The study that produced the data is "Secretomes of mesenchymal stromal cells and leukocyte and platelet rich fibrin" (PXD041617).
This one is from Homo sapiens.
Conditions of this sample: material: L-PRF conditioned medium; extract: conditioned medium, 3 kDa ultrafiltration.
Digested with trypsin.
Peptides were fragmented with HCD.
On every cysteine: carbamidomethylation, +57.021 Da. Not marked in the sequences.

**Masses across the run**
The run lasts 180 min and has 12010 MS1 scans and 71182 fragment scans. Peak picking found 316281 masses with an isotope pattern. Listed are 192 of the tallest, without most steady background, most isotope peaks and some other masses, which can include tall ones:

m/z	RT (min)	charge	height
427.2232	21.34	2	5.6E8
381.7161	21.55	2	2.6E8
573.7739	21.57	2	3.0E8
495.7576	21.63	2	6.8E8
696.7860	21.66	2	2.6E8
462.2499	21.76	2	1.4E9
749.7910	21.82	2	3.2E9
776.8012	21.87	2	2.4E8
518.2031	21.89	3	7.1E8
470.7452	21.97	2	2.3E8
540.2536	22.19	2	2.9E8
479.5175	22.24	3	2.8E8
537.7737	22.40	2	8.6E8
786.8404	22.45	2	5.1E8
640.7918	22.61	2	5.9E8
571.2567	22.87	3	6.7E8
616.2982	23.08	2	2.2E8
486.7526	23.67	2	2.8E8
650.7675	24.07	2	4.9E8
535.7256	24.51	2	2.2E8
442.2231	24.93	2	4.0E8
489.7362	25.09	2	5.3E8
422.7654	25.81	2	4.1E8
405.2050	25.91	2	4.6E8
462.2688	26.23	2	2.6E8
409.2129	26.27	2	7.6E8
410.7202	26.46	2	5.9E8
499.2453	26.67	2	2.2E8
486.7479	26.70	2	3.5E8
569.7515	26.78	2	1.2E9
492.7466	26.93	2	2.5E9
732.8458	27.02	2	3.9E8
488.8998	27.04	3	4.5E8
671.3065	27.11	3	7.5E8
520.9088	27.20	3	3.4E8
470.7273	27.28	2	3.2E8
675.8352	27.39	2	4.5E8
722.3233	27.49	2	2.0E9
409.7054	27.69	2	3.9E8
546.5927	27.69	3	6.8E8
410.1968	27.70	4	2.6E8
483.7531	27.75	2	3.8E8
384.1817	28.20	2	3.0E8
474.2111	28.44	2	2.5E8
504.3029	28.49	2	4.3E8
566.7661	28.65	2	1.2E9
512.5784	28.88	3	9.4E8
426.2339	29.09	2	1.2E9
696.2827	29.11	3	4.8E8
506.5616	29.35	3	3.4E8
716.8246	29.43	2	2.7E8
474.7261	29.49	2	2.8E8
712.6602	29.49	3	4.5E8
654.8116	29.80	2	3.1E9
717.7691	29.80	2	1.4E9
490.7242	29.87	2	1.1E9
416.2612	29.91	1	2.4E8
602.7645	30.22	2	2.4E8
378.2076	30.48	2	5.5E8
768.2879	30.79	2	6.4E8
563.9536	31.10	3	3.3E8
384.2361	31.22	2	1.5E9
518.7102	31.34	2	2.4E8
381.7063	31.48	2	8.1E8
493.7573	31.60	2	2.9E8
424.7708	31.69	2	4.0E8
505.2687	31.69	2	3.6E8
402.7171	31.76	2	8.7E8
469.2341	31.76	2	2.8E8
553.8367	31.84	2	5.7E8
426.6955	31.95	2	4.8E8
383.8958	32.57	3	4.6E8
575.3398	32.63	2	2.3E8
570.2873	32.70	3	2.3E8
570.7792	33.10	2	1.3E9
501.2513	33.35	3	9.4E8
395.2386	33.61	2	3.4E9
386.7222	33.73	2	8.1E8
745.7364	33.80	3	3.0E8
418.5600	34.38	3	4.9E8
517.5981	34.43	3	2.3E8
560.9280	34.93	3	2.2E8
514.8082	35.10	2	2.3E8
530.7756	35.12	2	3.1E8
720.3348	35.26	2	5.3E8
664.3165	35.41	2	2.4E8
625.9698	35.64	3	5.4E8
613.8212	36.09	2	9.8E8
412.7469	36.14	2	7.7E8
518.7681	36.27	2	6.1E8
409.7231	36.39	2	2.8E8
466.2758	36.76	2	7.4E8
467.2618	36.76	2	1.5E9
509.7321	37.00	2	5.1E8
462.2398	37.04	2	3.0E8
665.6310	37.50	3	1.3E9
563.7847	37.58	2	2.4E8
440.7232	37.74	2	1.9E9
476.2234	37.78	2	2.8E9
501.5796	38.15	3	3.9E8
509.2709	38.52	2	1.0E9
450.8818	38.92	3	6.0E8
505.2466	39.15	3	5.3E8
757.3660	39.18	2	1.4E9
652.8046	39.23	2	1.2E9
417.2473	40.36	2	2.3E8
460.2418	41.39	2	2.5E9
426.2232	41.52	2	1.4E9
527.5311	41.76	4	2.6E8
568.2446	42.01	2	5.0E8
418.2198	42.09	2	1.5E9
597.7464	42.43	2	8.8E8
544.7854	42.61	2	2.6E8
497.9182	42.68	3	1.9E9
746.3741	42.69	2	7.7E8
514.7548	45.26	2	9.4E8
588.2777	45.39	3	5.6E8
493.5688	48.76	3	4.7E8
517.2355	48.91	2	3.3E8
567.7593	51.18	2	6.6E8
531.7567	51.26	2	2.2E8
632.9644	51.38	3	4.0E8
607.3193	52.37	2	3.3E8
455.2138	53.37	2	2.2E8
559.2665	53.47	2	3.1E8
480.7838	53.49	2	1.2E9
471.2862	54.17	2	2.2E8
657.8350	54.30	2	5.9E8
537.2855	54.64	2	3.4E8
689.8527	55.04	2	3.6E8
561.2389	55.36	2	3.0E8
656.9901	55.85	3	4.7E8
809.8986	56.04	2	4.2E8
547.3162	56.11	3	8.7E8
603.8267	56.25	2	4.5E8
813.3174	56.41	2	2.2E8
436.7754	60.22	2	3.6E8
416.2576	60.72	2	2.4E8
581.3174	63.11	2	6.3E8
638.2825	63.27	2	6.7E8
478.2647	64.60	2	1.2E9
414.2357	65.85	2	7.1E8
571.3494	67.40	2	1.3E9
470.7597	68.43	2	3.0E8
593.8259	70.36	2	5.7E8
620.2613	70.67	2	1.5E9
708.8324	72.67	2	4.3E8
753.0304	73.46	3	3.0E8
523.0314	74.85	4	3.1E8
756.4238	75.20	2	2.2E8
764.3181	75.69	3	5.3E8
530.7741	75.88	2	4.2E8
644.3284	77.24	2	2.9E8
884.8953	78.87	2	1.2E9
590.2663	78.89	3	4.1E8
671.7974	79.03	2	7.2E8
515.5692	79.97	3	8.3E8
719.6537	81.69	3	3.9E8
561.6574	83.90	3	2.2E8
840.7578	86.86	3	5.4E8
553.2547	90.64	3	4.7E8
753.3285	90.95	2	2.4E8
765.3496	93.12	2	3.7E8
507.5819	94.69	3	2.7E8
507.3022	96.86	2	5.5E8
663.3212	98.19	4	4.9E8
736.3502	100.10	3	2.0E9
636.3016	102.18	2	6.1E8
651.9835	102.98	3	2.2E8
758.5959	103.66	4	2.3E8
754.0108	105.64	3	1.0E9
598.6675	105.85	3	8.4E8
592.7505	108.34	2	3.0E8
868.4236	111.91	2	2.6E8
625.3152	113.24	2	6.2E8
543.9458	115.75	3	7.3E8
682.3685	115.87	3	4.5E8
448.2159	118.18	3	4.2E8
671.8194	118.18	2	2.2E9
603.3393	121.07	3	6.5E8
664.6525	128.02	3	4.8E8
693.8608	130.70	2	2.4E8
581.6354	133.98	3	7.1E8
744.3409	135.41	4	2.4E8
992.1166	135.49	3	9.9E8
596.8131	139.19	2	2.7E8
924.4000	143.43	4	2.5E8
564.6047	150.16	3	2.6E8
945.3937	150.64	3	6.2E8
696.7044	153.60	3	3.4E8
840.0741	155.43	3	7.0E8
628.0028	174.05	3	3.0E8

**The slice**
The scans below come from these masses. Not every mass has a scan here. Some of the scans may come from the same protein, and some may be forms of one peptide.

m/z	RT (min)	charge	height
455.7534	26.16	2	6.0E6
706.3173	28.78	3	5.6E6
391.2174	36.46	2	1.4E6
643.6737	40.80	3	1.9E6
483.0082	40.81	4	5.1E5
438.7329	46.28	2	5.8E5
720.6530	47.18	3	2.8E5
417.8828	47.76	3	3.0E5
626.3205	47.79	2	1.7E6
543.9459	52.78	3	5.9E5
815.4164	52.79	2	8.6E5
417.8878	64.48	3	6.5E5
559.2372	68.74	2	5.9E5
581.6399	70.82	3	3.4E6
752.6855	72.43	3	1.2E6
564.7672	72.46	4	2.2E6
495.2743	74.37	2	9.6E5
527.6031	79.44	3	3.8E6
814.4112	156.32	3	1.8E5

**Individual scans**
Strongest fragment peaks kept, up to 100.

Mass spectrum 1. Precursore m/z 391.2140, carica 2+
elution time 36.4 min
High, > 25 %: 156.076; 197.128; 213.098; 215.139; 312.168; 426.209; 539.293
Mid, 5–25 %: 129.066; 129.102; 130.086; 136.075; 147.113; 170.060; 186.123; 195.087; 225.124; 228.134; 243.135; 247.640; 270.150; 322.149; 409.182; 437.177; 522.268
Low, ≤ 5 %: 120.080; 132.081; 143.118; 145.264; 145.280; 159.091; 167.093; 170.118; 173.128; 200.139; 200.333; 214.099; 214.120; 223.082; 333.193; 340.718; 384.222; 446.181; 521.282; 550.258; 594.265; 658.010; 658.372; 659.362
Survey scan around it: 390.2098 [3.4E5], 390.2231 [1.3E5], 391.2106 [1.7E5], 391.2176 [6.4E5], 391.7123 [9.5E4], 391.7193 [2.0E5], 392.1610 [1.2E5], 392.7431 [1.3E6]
Proposed peptide: EIINVGH
Est. probability: 0.99
Marked peaks: y1 = 156.076 | int NV-CO = 186.123 | y2-H2O = 195.087 | int IN-CO = 200.139 | y2 = 213.098 | int NV = 214.120 | a2 = 215.139 | b2-H2O = 225.124 | int IN = 228.134 | b2 = 243.135 | y5++ = 270.150 | y3 = 312.168 | int INVG = 384.222 | y4-NH3 = 409.182 | y4 = 426.209 | y5-NH3 = 522.268 | y5 = 539.293

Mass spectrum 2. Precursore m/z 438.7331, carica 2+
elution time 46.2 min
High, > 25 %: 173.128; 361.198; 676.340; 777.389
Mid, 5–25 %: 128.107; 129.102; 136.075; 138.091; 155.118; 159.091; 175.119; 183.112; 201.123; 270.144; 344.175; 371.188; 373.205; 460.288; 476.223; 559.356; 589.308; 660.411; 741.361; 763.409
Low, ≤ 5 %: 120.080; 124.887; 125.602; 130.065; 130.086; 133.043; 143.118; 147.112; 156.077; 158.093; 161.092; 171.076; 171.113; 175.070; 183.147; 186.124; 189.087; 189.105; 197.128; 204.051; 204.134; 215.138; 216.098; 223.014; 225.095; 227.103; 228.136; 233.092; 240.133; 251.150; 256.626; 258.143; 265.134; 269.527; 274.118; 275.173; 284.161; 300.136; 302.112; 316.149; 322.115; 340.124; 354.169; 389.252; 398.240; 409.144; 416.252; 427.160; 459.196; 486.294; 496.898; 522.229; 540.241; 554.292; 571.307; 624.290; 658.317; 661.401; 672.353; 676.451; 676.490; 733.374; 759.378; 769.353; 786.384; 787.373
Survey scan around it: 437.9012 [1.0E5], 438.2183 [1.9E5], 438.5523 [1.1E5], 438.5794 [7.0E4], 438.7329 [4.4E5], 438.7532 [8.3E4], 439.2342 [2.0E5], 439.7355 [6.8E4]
Proposed peptide: VTSLDWR
Est. probability: 0.99
Marked peaks: y1-NH3 = 158.093 | immonium W = 159.091 | int TS-CO = 161.092 | int TS-H2O = 171.076 | a2 = 173.128 | y1 = 175.119 | b2-H2O = 183.112 | int TS = 189.087 | b2 = 201.123 | b3-H2O = 270.144 | int DW-CO = 274.118 | int DW = 302.112 | int SLD = 316.149 | y2 = 361.198 | y3-NH3 = 459.196 | y3 = 476.223 | y4 = 589.308 | y5 = 676.340 | y6-H2O = 759.378 | y6 = 777.389

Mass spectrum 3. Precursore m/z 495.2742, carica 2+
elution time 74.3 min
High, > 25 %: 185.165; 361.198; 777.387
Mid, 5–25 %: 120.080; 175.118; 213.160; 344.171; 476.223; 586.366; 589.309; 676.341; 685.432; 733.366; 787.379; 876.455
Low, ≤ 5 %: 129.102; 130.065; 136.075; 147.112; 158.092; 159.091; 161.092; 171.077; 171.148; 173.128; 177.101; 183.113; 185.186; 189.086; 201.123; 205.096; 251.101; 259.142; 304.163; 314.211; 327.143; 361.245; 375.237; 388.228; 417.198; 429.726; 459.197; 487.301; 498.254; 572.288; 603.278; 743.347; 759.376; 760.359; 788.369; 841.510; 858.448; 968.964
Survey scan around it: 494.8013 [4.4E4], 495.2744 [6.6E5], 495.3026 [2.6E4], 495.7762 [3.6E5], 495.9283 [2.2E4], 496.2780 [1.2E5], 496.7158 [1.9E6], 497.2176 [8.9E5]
Compared with scan 2, the neutral mass is about 113.08 Da heavier. The peaks in common include scan 2's y1, y2, y3, y4, y5 and y6.
Proposed peptide: IVTSLDWR
Est. probability: 0.99
Marked peaks: y1-NH3 = 158.092 | immonium W = 159.091 | int TS-CO = 161.092 | int TS-H2O = 171.077 | int VT-CO = 173.128 | y1 = 175.118 | int VT-H2O = 183.113 | a2 = 185.165 | int TS = 189.086 | int VT = 201.123 | b2 = 213.160 | y2-NH3 = 344.171 | y2 = 361.198 | int TSLD = 417.198 | y7-H2O++ = 429.726 | y3-NH3 = 459.197 | y3 = 476.223 | y4 = 589.309 | y5 = 676.341 | y6-H2O = 759.376 | y6-NH3 = 760.359 | y6 = 777.387 | y7-H2O = 858.448 | y7 = 876.455
Another precursor seems to contribute: FGVVVVGVGR, 2+, precursor 494.80. Ions: b2 = 205.096 | b3 = 304.163 | y4 = 388.228 | y5 = 487.301 | y6 = 586.366 | y7 = 685.432

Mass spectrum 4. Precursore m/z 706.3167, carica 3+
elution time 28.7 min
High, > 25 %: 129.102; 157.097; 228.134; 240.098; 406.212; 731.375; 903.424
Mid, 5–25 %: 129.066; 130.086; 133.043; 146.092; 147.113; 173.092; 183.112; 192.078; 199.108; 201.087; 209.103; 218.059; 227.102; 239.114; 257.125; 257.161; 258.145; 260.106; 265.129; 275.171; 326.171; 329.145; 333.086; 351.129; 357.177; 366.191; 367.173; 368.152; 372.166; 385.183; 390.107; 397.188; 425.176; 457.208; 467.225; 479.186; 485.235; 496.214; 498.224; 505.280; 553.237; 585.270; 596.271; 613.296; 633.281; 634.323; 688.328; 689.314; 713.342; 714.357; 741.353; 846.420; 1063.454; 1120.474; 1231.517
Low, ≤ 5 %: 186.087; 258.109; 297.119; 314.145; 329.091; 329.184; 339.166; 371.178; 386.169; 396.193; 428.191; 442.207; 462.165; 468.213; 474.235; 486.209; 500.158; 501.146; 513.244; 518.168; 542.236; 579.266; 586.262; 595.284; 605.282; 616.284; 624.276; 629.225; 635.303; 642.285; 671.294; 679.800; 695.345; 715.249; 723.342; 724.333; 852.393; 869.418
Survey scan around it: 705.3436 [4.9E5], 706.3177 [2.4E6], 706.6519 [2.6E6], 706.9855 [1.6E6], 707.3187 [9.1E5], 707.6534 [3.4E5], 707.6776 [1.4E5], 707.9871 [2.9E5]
Proposed peptide: GVAEQQQQQGCGDPEVMQK
Est. probability: 0.99
Marked peaks: a2 = 129.102 | y1-NH3 = 130.086 | immonium C(cam) = 133.043 | y1 = 147.113 | b2 = 157.097 | int AE-CO = 173.092 | int QG = 186.087 | int PE-CO = 199.108 | int AE = 201.087 | int GC = 218.059 | int PE = 227.102 | b3 = 228.134 | int EQ-H2O = 240.098 | int QQ = 257.125 | y2-H2O = 257.161 | int EQ = 258.109 | y2-NH3 = 258.145 | int MQ = 260.106 | y2 = 275.171 | int QQG = 314.145 | int PEV = 326.171 | int AEQ = 329.145 | a4 = 329.184 | int CGD = 333.086 | b4-H2O = 339.166 | b4 = 357.177 | y6++ = 366.191 | int QQQ = 385.183 | int EQQ = 386.169 | int GCGD = 390.107 | y3 = 406.212 | int QQQG = 442.207 | int AEQQ = 457.208 | b5-H2O = 467.225 | b5-NH3 = 468.213 | b5 = 485.235 | y4 = 505.280 | int QQQQ = 513.244 | int PEVMQ = 585.270 | b6-H2O = 595.284 | b6-NH3 = 596.271 | b6 = 613.296 | y5 = 634.323 | y12-H2O++ = 679.800 | b7-H2O = 723.342 | b7-NH3 = 724.333 | y6 = 731.375 | b7 = 741.353 | b8 = 869.418 | y8 = 903.424 | y9 = 1063.454 | y10 = 1120.474 | y11-NH3 = 1231.517

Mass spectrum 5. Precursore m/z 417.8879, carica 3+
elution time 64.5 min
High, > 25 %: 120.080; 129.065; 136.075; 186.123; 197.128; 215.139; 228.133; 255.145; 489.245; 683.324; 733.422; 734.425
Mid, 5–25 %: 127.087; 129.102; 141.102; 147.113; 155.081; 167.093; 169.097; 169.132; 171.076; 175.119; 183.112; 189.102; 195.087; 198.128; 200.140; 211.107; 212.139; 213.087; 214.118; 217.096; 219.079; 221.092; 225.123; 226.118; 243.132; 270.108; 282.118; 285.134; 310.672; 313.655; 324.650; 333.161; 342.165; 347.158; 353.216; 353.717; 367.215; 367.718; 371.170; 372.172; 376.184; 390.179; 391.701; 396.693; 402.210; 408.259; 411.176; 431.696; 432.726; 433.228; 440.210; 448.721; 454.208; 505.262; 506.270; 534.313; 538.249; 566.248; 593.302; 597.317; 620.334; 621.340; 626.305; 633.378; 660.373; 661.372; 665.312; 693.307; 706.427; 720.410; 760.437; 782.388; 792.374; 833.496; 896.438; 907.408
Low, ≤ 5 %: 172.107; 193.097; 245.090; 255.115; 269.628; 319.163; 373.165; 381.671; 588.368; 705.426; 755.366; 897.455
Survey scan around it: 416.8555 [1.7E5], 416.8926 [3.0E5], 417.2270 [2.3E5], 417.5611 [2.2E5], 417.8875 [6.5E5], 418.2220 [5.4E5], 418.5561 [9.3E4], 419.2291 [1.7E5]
Compared with scan 1, this peptide measures about 470.23 Da heavier. Recurring here: scan 1's b2. Moved by the same mass, divided by the ion's charge: scan 1's y1 to 626.305 (y5 here), y2 to 683.324 (y6 here), y3 to 782.388 (y7 here), y4 to 896.438 (y8 here), y5++ to 505.262 (y9++ here).
Proposed peptide: EIINVGHSFHV
Est. probability: 0.99
Marked peaks: immonium F = 120.080 | a2 = 215.139 | b2-H2O = 225.123 | b2 = 243.132 | y2 = 255.145 | int GHS = 282.118 | y5++ = 313.655 | y6-H2O++ = 333.161 | y6++ = 342.165 | y7++ = 391.701 | y3 = 402.210 | y8-NH3++ = 440.210 | y8++ = 448.721 | y4 = 489.245 | y9++ = 505.262 | y5 = 626.305 | y6-H2O = 665.312 | y6 = 683.324 | y7 = 782.388 | y8 = 896.438

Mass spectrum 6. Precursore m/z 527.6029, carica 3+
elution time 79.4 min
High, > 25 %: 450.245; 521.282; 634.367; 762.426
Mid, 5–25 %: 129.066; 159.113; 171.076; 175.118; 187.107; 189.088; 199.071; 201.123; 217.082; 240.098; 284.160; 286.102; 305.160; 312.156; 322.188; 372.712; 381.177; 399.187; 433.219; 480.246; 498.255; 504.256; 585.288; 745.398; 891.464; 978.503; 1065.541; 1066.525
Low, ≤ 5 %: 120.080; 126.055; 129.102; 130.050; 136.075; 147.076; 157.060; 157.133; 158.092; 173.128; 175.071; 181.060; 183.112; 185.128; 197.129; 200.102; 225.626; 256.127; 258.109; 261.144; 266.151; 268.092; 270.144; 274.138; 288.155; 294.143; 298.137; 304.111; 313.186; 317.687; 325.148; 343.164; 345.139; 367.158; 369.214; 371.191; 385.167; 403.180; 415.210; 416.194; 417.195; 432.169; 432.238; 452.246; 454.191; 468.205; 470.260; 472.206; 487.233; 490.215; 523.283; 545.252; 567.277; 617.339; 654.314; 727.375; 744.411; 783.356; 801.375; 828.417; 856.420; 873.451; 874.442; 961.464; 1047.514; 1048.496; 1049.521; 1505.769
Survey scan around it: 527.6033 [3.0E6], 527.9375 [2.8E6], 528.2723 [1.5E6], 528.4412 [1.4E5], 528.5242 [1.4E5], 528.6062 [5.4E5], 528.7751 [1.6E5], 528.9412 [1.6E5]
Proposed peptide: ESISVSSEQLAQFR
Est. probability: 0.99
Marked peaks: immonium F = 120.080 | int SS-CO = 147.076 | int SS-H2O = 157.060 | int LA-CO = 157.133 | y1-NH3 = 158.092 | int SV-CO = 159.113 | int SI-CO = 173.128 | int SS = 175.071 | y1 = 175.118 | int SI-H2O = 183.112 | int LA = 185.128 | int SV = 187.107 | a2 = 189.088 | b2-H2O = 199.071 | int AQ = 200.102 | int SI = 201.123 | b2 = 217.082 | y3++ = 225.626 | int EQ-H2O = 240.098 | int SVS-H2O = 256.127 | int EQ = 258.109 | y4++ = 261.144 | int SIS-H2O = 270.144 | int SVS = 274.138 | int SSE-H2O = 286.102 | int SIS = 288.155 | int SSE = 304.111 | y2-NH3 = 305.160 | b3-H2O = 312.156 | int QLA = 313.186 | y5++ = 317.687 | y2 = 322.188 | int SEQ = 345.139 | int EQL = 371.191 | b4-H2O = 399.187 | int VSSE = 403.180 | b4 = 417.195 | int SSEQ = 432.169 | y3-H2O = 432.238 | y3-NH3 = 433.219 | y3 = 450.245 | b5-H2O = 498.255 | y4-NH3 = 504.256 | y4 = 521.282 | b6-H2O = 585.288 | y5-NH3 = 617.339 | y5 = 634.367 | y6-NH3 = 745.398 | y6 = 762.426 | y7-H2O = 873.451 | y7-NH3 = 874.442 | y7 = 891.464 | y8-NH3 = 961.464 | y8 = 978.503 | y9-H2O = 1047.514 | y9-NH3 = 1048.496 | y9 = 1065.541

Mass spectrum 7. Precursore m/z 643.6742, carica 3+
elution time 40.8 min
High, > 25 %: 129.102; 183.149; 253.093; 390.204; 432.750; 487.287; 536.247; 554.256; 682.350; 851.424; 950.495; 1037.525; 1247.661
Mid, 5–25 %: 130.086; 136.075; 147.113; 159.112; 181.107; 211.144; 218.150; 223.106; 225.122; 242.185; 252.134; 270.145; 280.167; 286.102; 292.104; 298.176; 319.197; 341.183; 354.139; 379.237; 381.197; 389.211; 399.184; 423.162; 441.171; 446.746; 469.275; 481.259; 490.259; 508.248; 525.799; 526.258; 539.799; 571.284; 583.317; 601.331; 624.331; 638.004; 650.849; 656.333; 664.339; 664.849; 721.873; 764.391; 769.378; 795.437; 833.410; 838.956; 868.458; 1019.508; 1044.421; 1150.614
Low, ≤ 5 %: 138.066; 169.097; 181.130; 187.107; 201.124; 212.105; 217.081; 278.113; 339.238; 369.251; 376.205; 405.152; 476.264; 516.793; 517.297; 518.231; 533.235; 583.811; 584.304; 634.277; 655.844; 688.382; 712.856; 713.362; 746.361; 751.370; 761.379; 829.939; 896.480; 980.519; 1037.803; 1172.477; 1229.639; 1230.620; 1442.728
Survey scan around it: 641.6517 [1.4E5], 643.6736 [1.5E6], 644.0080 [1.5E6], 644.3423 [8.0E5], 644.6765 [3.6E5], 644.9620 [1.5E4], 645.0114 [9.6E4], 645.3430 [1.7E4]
Proposed peptide: HDTSLKPISVSYNPATAK
Est. probability: 0.99
Marked peaks: y1-H2O = 129.102 | y1-NH3 = 130.086 | immonium Y = 136.075 | y1 = 147.113 | int PA = 169.097 | int PI-CO = 183.149 | y4-NH3++ = 187.107 | y2-NH3 = 201.124 | int PI = 211.144 | int NP = 212.105 | int DT = 217.081 | y2 = 218.150 | int LK = 242.185 | int PAT-H2O = 252.134 | b2 = 253.093 | int PAT = 270.145 | int YN = 278.113 | int PIS-H2O = 280.167 | int PIS = 298.176 | y3 = 319.197 | int LKP = 339.238 | int PATA = 341.183 | b3 = 354.139 | b7-H2O++ = 381.197 | b7++ = 390.204 | b4-H2O = 423.162 | b4 = 441.171 | b8++ = 446.746 | y5-H2O = 469.275 | b9-H2O++ = 481.259 | y5 = 487.287 | b9++ = 490.259 | a5 = 526.258 | b5-H2O = 536.247 | b10++ = 539.799 | b5 = 554.256 | b11++ = 583.317 | y6-NH3 = 584.304 | y6 = 601.331 | y12++ = 624.331 | p-NH3+++ = 638.004 | b12-H2O++ = 655.844 | b12-NH3++ = 656.333 | b6-H2O = 664.339 | b12++ = 664.849 | b6 = 682.350 | y13++ = 688.382 | b13-H2O++ = 712.856 | b13-NH3++ = 713.362 | b13++ = 721.873 | b14-H2O++ = 761.379 | y7 = 764.391 | y8-H2O = 833.410 | y16++ = 838.956 | y8 = 851.424 | y17++ = 896.480 | y9 = 950.495 | y10-H2O = 1019.508 | y10 = 1037.525 | y11 = 1150.614 | y12-H2O = 1229.639 | y12-NH3 = 1230.620 | y12 = 1247.661 | b13 = 1442.728

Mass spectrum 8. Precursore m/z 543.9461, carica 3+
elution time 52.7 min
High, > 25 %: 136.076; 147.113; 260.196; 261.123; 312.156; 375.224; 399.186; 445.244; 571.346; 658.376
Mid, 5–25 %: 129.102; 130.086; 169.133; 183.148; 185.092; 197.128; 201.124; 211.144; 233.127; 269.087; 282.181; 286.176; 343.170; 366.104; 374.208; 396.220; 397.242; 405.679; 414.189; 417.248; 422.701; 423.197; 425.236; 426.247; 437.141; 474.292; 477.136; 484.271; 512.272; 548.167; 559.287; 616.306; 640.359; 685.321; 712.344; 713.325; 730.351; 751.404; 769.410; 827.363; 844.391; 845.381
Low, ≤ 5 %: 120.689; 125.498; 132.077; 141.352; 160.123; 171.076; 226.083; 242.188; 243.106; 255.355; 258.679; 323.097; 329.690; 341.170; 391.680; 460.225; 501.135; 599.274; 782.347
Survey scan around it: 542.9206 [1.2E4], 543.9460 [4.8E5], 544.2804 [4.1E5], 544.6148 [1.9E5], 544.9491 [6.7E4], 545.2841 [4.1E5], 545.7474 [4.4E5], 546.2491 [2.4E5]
Proposed peptide: YPIANGNNQSPVDIK
Est. probability: 0.90
Other candidates: PYIANGNNQSPVDIK, 0.05
Marked peaks, assuming the first: y1-H2O = 129.102 | y1-NH3 = 130.086 | immonium Y = 136.076 | y1 = 147.113 | int PV-CO = 169.133 | int PI-CO = 183.148 | int SP = 185.092 | int PV = 197.128 | int PI = 211.144 | a2 = 233.127 | y2-H2O = 242.188 | y2 = 260.196 | b2 = 261.123 | int PIA = 282.181 | y5++ = 286.176 | int PVD = 312.156 | y6++ = 329.690 | b3 = 374.208 | y3 = 375.224 | int SPVD = 399.186 | a4 = 417.248 | int PVDI = 425.236 | b4 = 445.244 | y4 = 474.292 | b5 = 559.287 | y5 = 571.346 | b6 = 616.306 | y6-H2O = 640.359 | y6 = 658.376 | b7-H2O = 712.344 | b7-NH3 = 713.325 | b7 = 730.351 | y7-NH3 = 769.410 | b8-NH3 = 827.363 | b8 = 844.391

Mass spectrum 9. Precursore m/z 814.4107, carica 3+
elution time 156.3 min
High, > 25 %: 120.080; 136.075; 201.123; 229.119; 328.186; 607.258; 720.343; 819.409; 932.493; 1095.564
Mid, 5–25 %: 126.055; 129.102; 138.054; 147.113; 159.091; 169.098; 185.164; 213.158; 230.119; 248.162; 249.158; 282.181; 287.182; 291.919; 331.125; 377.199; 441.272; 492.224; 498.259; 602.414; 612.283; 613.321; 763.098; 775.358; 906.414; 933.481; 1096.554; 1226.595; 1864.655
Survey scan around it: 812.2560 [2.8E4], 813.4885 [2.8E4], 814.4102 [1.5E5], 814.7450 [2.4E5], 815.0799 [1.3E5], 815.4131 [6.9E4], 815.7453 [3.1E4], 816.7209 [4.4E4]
Proposed peptide: VEVLPALTDNYMYLVIDDETK
Est. probability: 0.99
Marked peaks: y1-H2O = 129.102 | immonium Y = 136.075 | y1 = 147.113 | int PA = 169.098 | int VL-CO = 185.164 | a2 = 201.123 | int VL = 213.158 | b2 = 229.119 | y2 = 248.162 | int LPA = 282.181 | b3 = 328.186 | int TDN = 331.125 | y3 = 377.199 | b4 = 441.272 | y4 = 492.224 | int PALTD = 498.259 | y5 = 607.258 | y6 = 720.343 | y7 = 819.409 | y8 = 932.493 | y9 = 1095.564 | y10 = 1226.595

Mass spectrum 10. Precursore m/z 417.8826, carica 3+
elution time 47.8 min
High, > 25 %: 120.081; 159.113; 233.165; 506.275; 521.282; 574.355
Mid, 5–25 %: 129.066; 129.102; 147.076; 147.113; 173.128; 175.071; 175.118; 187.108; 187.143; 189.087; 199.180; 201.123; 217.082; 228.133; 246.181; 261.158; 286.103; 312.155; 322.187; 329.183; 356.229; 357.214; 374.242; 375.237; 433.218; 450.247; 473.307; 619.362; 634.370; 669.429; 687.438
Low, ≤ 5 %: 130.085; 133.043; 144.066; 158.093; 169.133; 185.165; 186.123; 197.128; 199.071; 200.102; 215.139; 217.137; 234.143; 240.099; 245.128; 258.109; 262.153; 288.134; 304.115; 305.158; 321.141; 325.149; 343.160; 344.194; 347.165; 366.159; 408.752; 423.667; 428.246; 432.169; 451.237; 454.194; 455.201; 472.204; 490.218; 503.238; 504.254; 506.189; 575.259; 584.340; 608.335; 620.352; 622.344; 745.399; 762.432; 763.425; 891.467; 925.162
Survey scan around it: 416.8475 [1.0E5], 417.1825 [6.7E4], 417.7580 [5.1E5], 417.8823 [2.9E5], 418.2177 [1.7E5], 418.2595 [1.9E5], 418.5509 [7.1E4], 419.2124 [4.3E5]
Against scan 6, the neutral mass is about 329.16 Da lighter. Recurring here: that scan's y1, y2, y3, y4, y5, y6 and y7.
Proposed peptide: SVSSEQLAQFR
Est. probability: 0.99
Marked peaks: immonium F = 120.081 | y1-NH3 = 158.093 | a2 = 159.113 | y1 = 175.118 | b2 = 187.108 | int SSE-H2O = 286.103 | int SSE = 304.115 | y2-NH3 = 305.158 | y2 = 322.187 | b4-H2O = 343.160 | int SSEQ = 432.169 | y3-NH3 = 433.218 | y3 = 450.247 | b5-H2O = 472.204 | b5 = 490.218 | y4-NH3 = 504.254 | y4 = 521.282 | y5 = 634.370 | y6-NH3 = 745.399 | y6 = 762.432 | y7 = 891.467

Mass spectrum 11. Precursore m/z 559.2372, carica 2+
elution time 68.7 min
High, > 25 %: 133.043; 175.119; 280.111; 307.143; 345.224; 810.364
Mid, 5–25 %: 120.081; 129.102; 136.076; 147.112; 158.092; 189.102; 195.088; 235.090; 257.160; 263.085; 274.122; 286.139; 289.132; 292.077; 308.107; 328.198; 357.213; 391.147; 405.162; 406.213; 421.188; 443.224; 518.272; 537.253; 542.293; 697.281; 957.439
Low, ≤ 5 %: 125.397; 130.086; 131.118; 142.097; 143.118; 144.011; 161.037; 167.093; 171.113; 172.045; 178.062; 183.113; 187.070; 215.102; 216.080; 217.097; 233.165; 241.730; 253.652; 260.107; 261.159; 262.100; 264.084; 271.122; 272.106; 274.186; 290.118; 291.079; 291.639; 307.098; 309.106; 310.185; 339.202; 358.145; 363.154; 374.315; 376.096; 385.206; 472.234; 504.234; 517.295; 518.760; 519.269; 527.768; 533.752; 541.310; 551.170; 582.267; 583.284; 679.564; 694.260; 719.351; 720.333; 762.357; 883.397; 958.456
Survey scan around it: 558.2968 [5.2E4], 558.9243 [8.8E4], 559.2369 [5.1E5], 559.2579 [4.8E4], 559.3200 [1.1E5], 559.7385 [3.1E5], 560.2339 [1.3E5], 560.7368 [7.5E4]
Proposed peptide: CFLCMVCK
Est. probability: 0.99
Marked peaks: immonium F = 120.081 | y1-H2O = 129.102 | y1-NH3 = 130.086 | a1 = 133.043 | y1 = 147.112 | a2 = 280.111 | y2-H2O = 289.132 | y2-NH3 = 290.118 | y2 = 307.143 | b2 = 308.107 | int CMV = 391.147 | int LCM = 405.162 | y3 = 406.213 | b3 = 421.188 | y4 = 537.253 | b5-H2O = 694.260 | y5 = 697.281 | y6 = 810.364 | y7 = 957.439

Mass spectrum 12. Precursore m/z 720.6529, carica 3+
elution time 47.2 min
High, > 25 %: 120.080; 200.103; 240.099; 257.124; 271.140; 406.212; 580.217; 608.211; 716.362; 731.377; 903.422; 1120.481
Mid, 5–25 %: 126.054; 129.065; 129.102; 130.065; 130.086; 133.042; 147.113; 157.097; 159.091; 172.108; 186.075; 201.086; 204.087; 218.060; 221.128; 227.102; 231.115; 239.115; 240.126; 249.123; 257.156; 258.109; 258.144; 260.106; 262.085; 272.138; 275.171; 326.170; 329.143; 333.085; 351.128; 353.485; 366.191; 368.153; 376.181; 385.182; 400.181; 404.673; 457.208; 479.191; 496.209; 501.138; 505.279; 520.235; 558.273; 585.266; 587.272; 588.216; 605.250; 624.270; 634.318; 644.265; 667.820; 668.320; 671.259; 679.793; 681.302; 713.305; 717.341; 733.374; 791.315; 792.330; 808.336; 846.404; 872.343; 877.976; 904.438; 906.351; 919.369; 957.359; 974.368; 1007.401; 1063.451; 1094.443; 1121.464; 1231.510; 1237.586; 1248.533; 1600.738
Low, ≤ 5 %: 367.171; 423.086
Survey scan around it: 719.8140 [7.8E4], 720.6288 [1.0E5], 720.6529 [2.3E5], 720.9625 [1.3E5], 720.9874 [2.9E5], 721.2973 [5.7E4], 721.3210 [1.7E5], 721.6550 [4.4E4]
Compared with scan 4, this peptide measures about 43.01 Da heavier. Shared peaks include that scan's y3, y4, y5, y6, y6++, y8, y9 and y10. Shifted by that mass: that scan's b2 to 200.103, b3 to 271.140, b4 to 400.181.
Proposed peptide: [+43.0058]-GVAEQQQQQGCGDPEVMQK
Est. probability: 0.85
Other candidates: other, 0.15
Marked peaks: y1-H2O = 129.102 | y1-NH3 = 130.086 | immonium C(cam) = 133.042 | y1 = 147.113 | a2 = 172.108 | b2 = 200.103 | y2-NH3 = 258.144 | b3 = 271.140 | y2 = 275.171 | int PEV = 326.170 | int AEQ = 329.143 | int CGD = 333.085 | y6++ = 366.191 | int QQQ = 385.182 | b4 = 400.181 | y3 = 406.212 | int PEVM = 457.208 | y4 = 505.279 | int PEVMQ = 585.266 | y5 = 634.318 | y12-H2O++ = 679.793 | y6 = 731.377 | y7 = 846.404 | y8 = 903.422 | y9 = 1063.451 | y10 = 1120.481 | y11-NH3 = 1231.510 | y11 = 1248.533

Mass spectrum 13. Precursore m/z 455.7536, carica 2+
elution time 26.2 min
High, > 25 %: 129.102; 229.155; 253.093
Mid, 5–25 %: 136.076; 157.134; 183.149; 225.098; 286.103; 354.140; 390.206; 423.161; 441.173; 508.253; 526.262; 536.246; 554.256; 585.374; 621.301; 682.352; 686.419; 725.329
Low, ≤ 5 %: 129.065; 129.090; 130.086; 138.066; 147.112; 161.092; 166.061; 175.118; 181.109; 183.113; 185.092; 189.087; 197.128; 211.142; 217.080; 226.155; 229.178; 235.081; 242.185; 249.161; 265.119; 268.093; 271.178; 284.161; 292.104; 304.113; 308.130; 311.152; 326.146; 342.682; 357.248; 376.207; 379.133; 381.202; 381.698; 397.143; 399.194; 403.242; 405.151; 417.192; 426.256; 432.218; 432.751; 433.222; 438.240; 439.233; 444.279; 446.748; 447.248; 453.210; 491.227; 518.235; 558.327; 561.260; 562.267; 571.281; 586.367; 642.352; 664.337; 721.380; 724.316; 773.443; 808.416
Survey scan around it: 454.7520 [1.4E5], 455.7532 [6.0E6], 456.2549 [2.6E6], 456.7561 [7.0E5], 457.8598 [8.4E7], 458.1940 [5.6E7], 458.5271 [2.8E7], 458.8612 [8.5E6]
Compared with scan 7, the neutral mass is about 1018.51 Da lighter. The peaks in common include that scan's b2, b3, b4, b5, b6 and b7++. Moved by the same mass: scan 7's y12 to 229.155 (y2 here).
Proposed peptide: HDTSLKPI
Est. probability: 0.99
Marked peaks: int TS-CO = 161.092 | int TS = 189.087 | y2-H2O = 211.142 | int DT = 217.080 | a2 = 225.098 | int KP = 226.155 | y2 = 229.155 | b2-H2O = 235.081 | int LK = 242.185 | b2 = 253.093 | int DTS-H2O = 286.103 | int DTS = 304.113 | a3 = 326.146 | b3 = 354.140 | y3 = 357.248 | b7-H2O++ = 381.202 | b7++ = 390.206 | b4-H2O = 423.161 | b4 = 441.173 | p-H2O++ = 446.748 | a5 = 526.262 | b5-H2O = 536.246 | b5 = 554.256 | b6-H2O = 664.337 | b6 = 682.352 | y7 = 773.443

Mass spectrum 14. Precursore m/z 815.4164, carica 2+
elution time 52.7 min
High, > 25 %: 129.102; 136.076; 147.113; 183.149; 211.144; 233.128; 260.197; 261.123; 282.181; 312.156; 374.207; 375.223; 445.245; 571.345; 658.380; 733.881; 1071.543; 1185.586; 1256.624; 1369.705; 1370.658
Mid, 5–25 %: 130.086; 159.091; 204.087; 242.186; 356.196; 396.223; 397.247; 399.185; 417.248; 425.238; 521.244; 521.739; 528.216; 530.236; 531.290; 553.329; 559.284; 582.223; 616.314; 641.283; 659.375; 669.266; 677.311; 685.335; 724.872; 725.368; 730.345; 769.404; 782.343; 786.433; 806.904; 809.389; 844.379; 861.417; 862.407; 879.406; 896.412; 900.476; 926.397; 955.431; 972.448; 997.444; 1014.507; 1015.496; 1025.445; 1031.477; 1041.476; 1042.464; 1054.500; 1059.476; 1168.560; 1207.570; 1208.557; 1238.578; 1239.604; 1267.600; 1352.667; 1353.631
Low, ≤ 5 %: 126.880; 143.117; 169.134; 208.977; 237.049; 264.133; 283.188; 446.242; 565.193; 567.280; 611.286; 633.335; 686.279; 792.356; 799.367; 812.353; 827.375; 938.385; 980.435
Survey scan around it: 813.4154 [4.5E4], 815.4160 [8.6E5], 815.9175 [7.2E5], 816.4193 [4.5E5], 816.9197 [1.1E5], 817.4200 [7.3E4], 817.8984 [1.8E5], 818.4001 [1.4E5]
Same neutral mass as scan 8, in a different charge state and at about the same time. The peaks in common include scan 8's b5, b6, b7, y1, y2, y3, y5 and y6.
Proposed peptide: YPIANGNNQSPVDIK
Est. probability: 0.99
Marked peaks: y1-H2O = 129.102 | y1-NH3 = 130.086 | immonium Y = 136.076 | y1 = 147.113 | int PI-CO = 183.149 | int PI = 211.144 | a2 = 233.128 | y2-H2O = 242.186 | y2 = 260.197 | b2 = 261.123 | int PIA = 282.181 | int PVD = 312.156 | b3-H2O = 356.196 | b3 = 374.207 | y3 = 375.223 | int PIAN = 396.223 | int SPVD = 399.185 | a4 = 417.248 | int PVDI = 425.238 | b4 = 445.245 | a5 = 531.290 | y5-H2O = 553.329 | b5 = 559.284 | y5 = 571.345 | b6 = 616.314 | y6 = 658.380 | y14-H2O++ = 724.872 | y14-NH3++ = 725.368 | b7 = 730.345 | y14++ = 733.881 | y7-NH3 = 769.404 | y7 = 786.433 | p-NH3++ = 806.904 | b8-NH3 = 827.375 | y8 = 900.476 | b9-NH3 = 955.431 | b9 = 972.448 | y9 = 1014.507 | b10-H2O = 1041.476 | b10-NH3 = 1042.464 | b10 = 1059.476 | y10 = 1071.543 | y11-NH3 = 1168.560 | y11 = 1185.586 | b12-NH3 = 1238.578 | y12-NH3 = 1239.604 | y12 = 1256.624 | y13-NH3 = 1352.667 | y13 = 1369.705

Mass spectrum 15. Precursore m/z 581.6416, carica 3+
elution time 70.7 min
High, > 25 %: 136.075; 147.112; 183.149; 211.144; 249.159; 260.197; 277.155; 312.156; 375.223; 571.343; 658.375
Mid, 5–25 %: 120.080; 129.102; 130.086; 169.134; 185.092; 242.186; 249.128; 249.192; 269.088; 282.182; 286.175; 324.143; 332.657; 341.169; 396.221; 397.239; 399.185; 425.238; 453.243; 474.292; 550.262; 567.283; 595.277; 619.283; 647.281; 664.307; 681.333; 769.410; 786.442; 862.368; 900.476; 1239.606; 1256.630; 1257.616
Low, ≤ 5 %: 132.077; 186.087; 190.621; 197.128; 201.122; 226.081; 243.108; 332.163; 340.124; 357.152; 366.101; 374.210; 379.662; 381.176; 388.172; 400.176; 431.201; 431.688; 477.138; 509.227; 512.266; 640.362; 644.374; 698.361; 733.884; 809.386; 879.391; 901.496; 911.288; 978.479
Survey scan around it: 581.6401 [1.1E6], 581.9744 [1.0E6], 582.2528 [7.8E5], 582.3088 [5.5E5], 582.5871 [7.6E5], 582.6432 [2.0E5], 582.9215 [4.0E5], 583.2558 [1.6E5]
Compared with scan 14, the neutral mass is about 113.08 Da heavier. The peaks in common include scan 14's y2, y3, y5, y6, y7, y8, y12 and y14++. Shifted by that mass: that scan's b2 to 374.210 (b3 here).
Proposed peptide: LYPIANGNNQSPVDIK
Est. probability: 0.99
Marked peaks: y1-H2O = 129.102 | y1-NH3 = 130.086 | immonium Y = 136.075 | y1 = 147.112 | int PV-CO = 169.134 | int PI-CO = 183.149 | int SP = 185.092 | int AN = 186.087 | int PV = 197.128 | int PI = 211.144 | y2-H2O = 242.186 | int NQ = 243.108 | a2 = 249.159 | y2 = 260.197 | b2 = 277.155 | int PIA = 282.182 | y5++ = 286.175 | int PVD = 312.156 | int NNQ = 357.152 | b3 = 374.210 | y3 = 375.223 | int PIAN = 396.221 | int SPVD = 399.185 | int PVDI = 425.238 | int PIANG = 453.243 | y4 = 474.292 | y5 = 571.343 | y6-H2O = 640.362 | y6 = 658.375 | y14++ = 733.884 | y7-NH3 = 769.410 | y7 = 786.442 | y8 = 900.476 | y12-NH3 = 1239.606 | y12 = 1256.630

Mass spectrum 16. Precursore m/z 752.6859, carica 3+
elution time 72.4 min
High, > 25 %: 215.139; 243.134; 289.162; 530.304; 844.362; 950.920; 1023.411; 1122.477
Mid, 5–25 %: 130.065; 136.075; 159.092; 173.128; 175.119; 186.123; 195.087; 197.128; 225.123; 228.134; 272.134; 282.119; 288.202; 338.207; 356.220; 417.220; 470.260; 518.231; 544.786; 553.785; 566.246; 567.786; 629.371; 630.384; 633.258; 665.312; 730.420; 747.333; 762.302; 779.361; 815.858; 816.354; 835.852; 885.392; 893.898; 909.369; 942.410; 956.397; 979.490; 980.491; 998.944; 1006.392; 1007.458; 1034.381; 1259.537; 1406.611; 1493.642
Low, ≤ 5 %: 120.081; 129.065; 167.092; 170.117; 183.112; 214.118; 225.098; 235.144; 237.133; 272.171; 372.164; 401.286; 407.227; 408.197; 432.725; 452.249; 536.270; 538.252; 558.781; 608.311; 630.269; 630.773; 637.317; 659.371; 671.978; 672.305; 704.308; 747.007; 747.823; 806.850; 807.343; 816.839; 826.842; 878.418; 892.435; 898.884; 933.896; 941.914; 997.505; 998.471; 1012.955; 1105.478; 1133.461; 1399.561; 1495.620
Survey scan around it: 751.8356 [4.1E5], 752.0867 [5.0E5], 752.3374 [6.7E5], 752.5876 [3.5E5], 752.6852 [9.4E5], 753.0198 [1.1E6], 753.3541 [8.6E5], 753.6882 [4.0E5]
Compared with scan 5, this peptide measures about 1004.39 Da heavier. Recurring here: scan 5's b2. Moved by the same mass, divided by the ion's charge: scan 5's y2 to 1259.537 (y10 here), y3 to 1406.611 (y11 here), y4 to 1493.642 (y12 here), y5++ to 815.858 (y13++ here), y6++ to 844.362 (y14++ here).
Proposed peptide: EIINVGHSFHVNFEDNDNR
Est. probability: 0.99
Marked peaks: immonium F = 120.081 | int GH-CO = 167.092 | y1 = 175.119 | int NV-CO = 186.123 | int GH = 195.087 | int NV = 214.118 | a2 = 215.139 | int HS = 225.098 | b2-H2O = 225.123 | int IN = 228.134 | int HV = 237.133 | b2 = 243.134 | y2-NH3 = 272.134 | int GHS = 282.119 | y2 = 289.162 | b3-H2O = 338.207 | b3 = 356.220 | int HSF = 372.164 | int NVGH = 408.197 | b4-H2O = 452.249 | b4 = 470.260 | y4 = 518.231 | b10-H2O++ = 558.781 | b10++ = 567.786 | b11-H2O++ = 608.311 | y10++ = 630.269 | y10++ M+1 = 630.773 | y5 = 633.258 | y17+++ = 671.978 | p-NH3+++ = 747.007 | y6 = 762.302 | y13-H2O++ = 806.850 | y13-NH3++ = 807.343 | y13++ = 815.858 | y13++ M+1 = 816.354 | y14-NH3++ = 835.852 | y14++ = 844.362 | y15-NH3++ = 885.392 | y15++ = 893.898 | y7 = 909.369 | y16-H2O++ = 941.914 | y16-NH3++ = 942.410 | y16++ = 950.920 | b9-H2O = 979.490 | b9-NH3 = 980.491 | b9 = 997.505 | y17-NH3++ = 998.944 | y8-NH3 = 1006.392 | y17++ = 1007.458 | y8 = 1023.411 | y9 = 1122.477 | y10 = 1259.537 | y11 = 1406.611 | y12 = 1493.642

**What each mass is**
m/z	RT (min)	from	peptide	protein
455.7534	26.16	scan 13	HDTSLKPI	CA1
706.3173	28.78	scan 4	GVAEQQQQQGCGDPEVMQK	MMRN1
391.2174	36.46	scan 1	EIINVGH	CA1
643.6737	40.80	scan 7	HDTSLKPISVSYNPATAK	CA1
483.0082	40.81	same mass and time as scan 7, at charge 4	HDTSLKPISVSYNPATAK	CA1
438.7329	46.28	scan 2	VTSLDWR	MMRN1
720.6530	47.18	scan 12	[+43.0058]-GVAEQQQQQGCGDPEVMQK	MMRN1
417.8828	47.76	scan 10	SVSSEQLAQFR	CA1
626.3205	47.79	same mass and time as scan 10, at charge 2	SVSSEQLAQFR	CA1
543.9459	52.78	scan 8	YPIANGNNQSPVDIK	CA1
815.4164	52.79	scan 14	YPIANGNNQSPVDIK	CA1
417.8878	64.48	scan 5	EIINVGHSFHV	CA1
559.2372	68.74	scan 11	CFLCMVCK	CSRP1
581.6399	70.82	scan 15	LYPIANGNNQSPVDIK	CA1
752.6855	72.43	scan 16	EIINVGHSFHVNFEDNDNR	CA1
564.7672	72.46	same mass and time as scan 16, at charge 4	EIINVGHSFHVNFEDNDNR	CA1
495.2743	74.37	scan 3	IVTSLDWR	MMRN1
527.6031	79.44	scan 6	ESISVSSEQLAQFR	CA1
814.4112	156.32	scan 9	VEVLPALTDNYMYLVIDDETK	HAGH

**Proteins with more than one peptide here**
- Scans 1, 5, 6, 7, 8, 10, 13, 14, 15 and 16: 9 peptides of Carbonic anhydrase 1 (CA1, P00915). These scans cover residues 20-35, 41-77 and 215-228 of its 261 residues.
- Scans 2, 3, 4 and 12: 3 peptides of Multimerin-1 (MMRN1, Q13201). These scans cover residues 263-270 and 305-323 of its 1228 residues.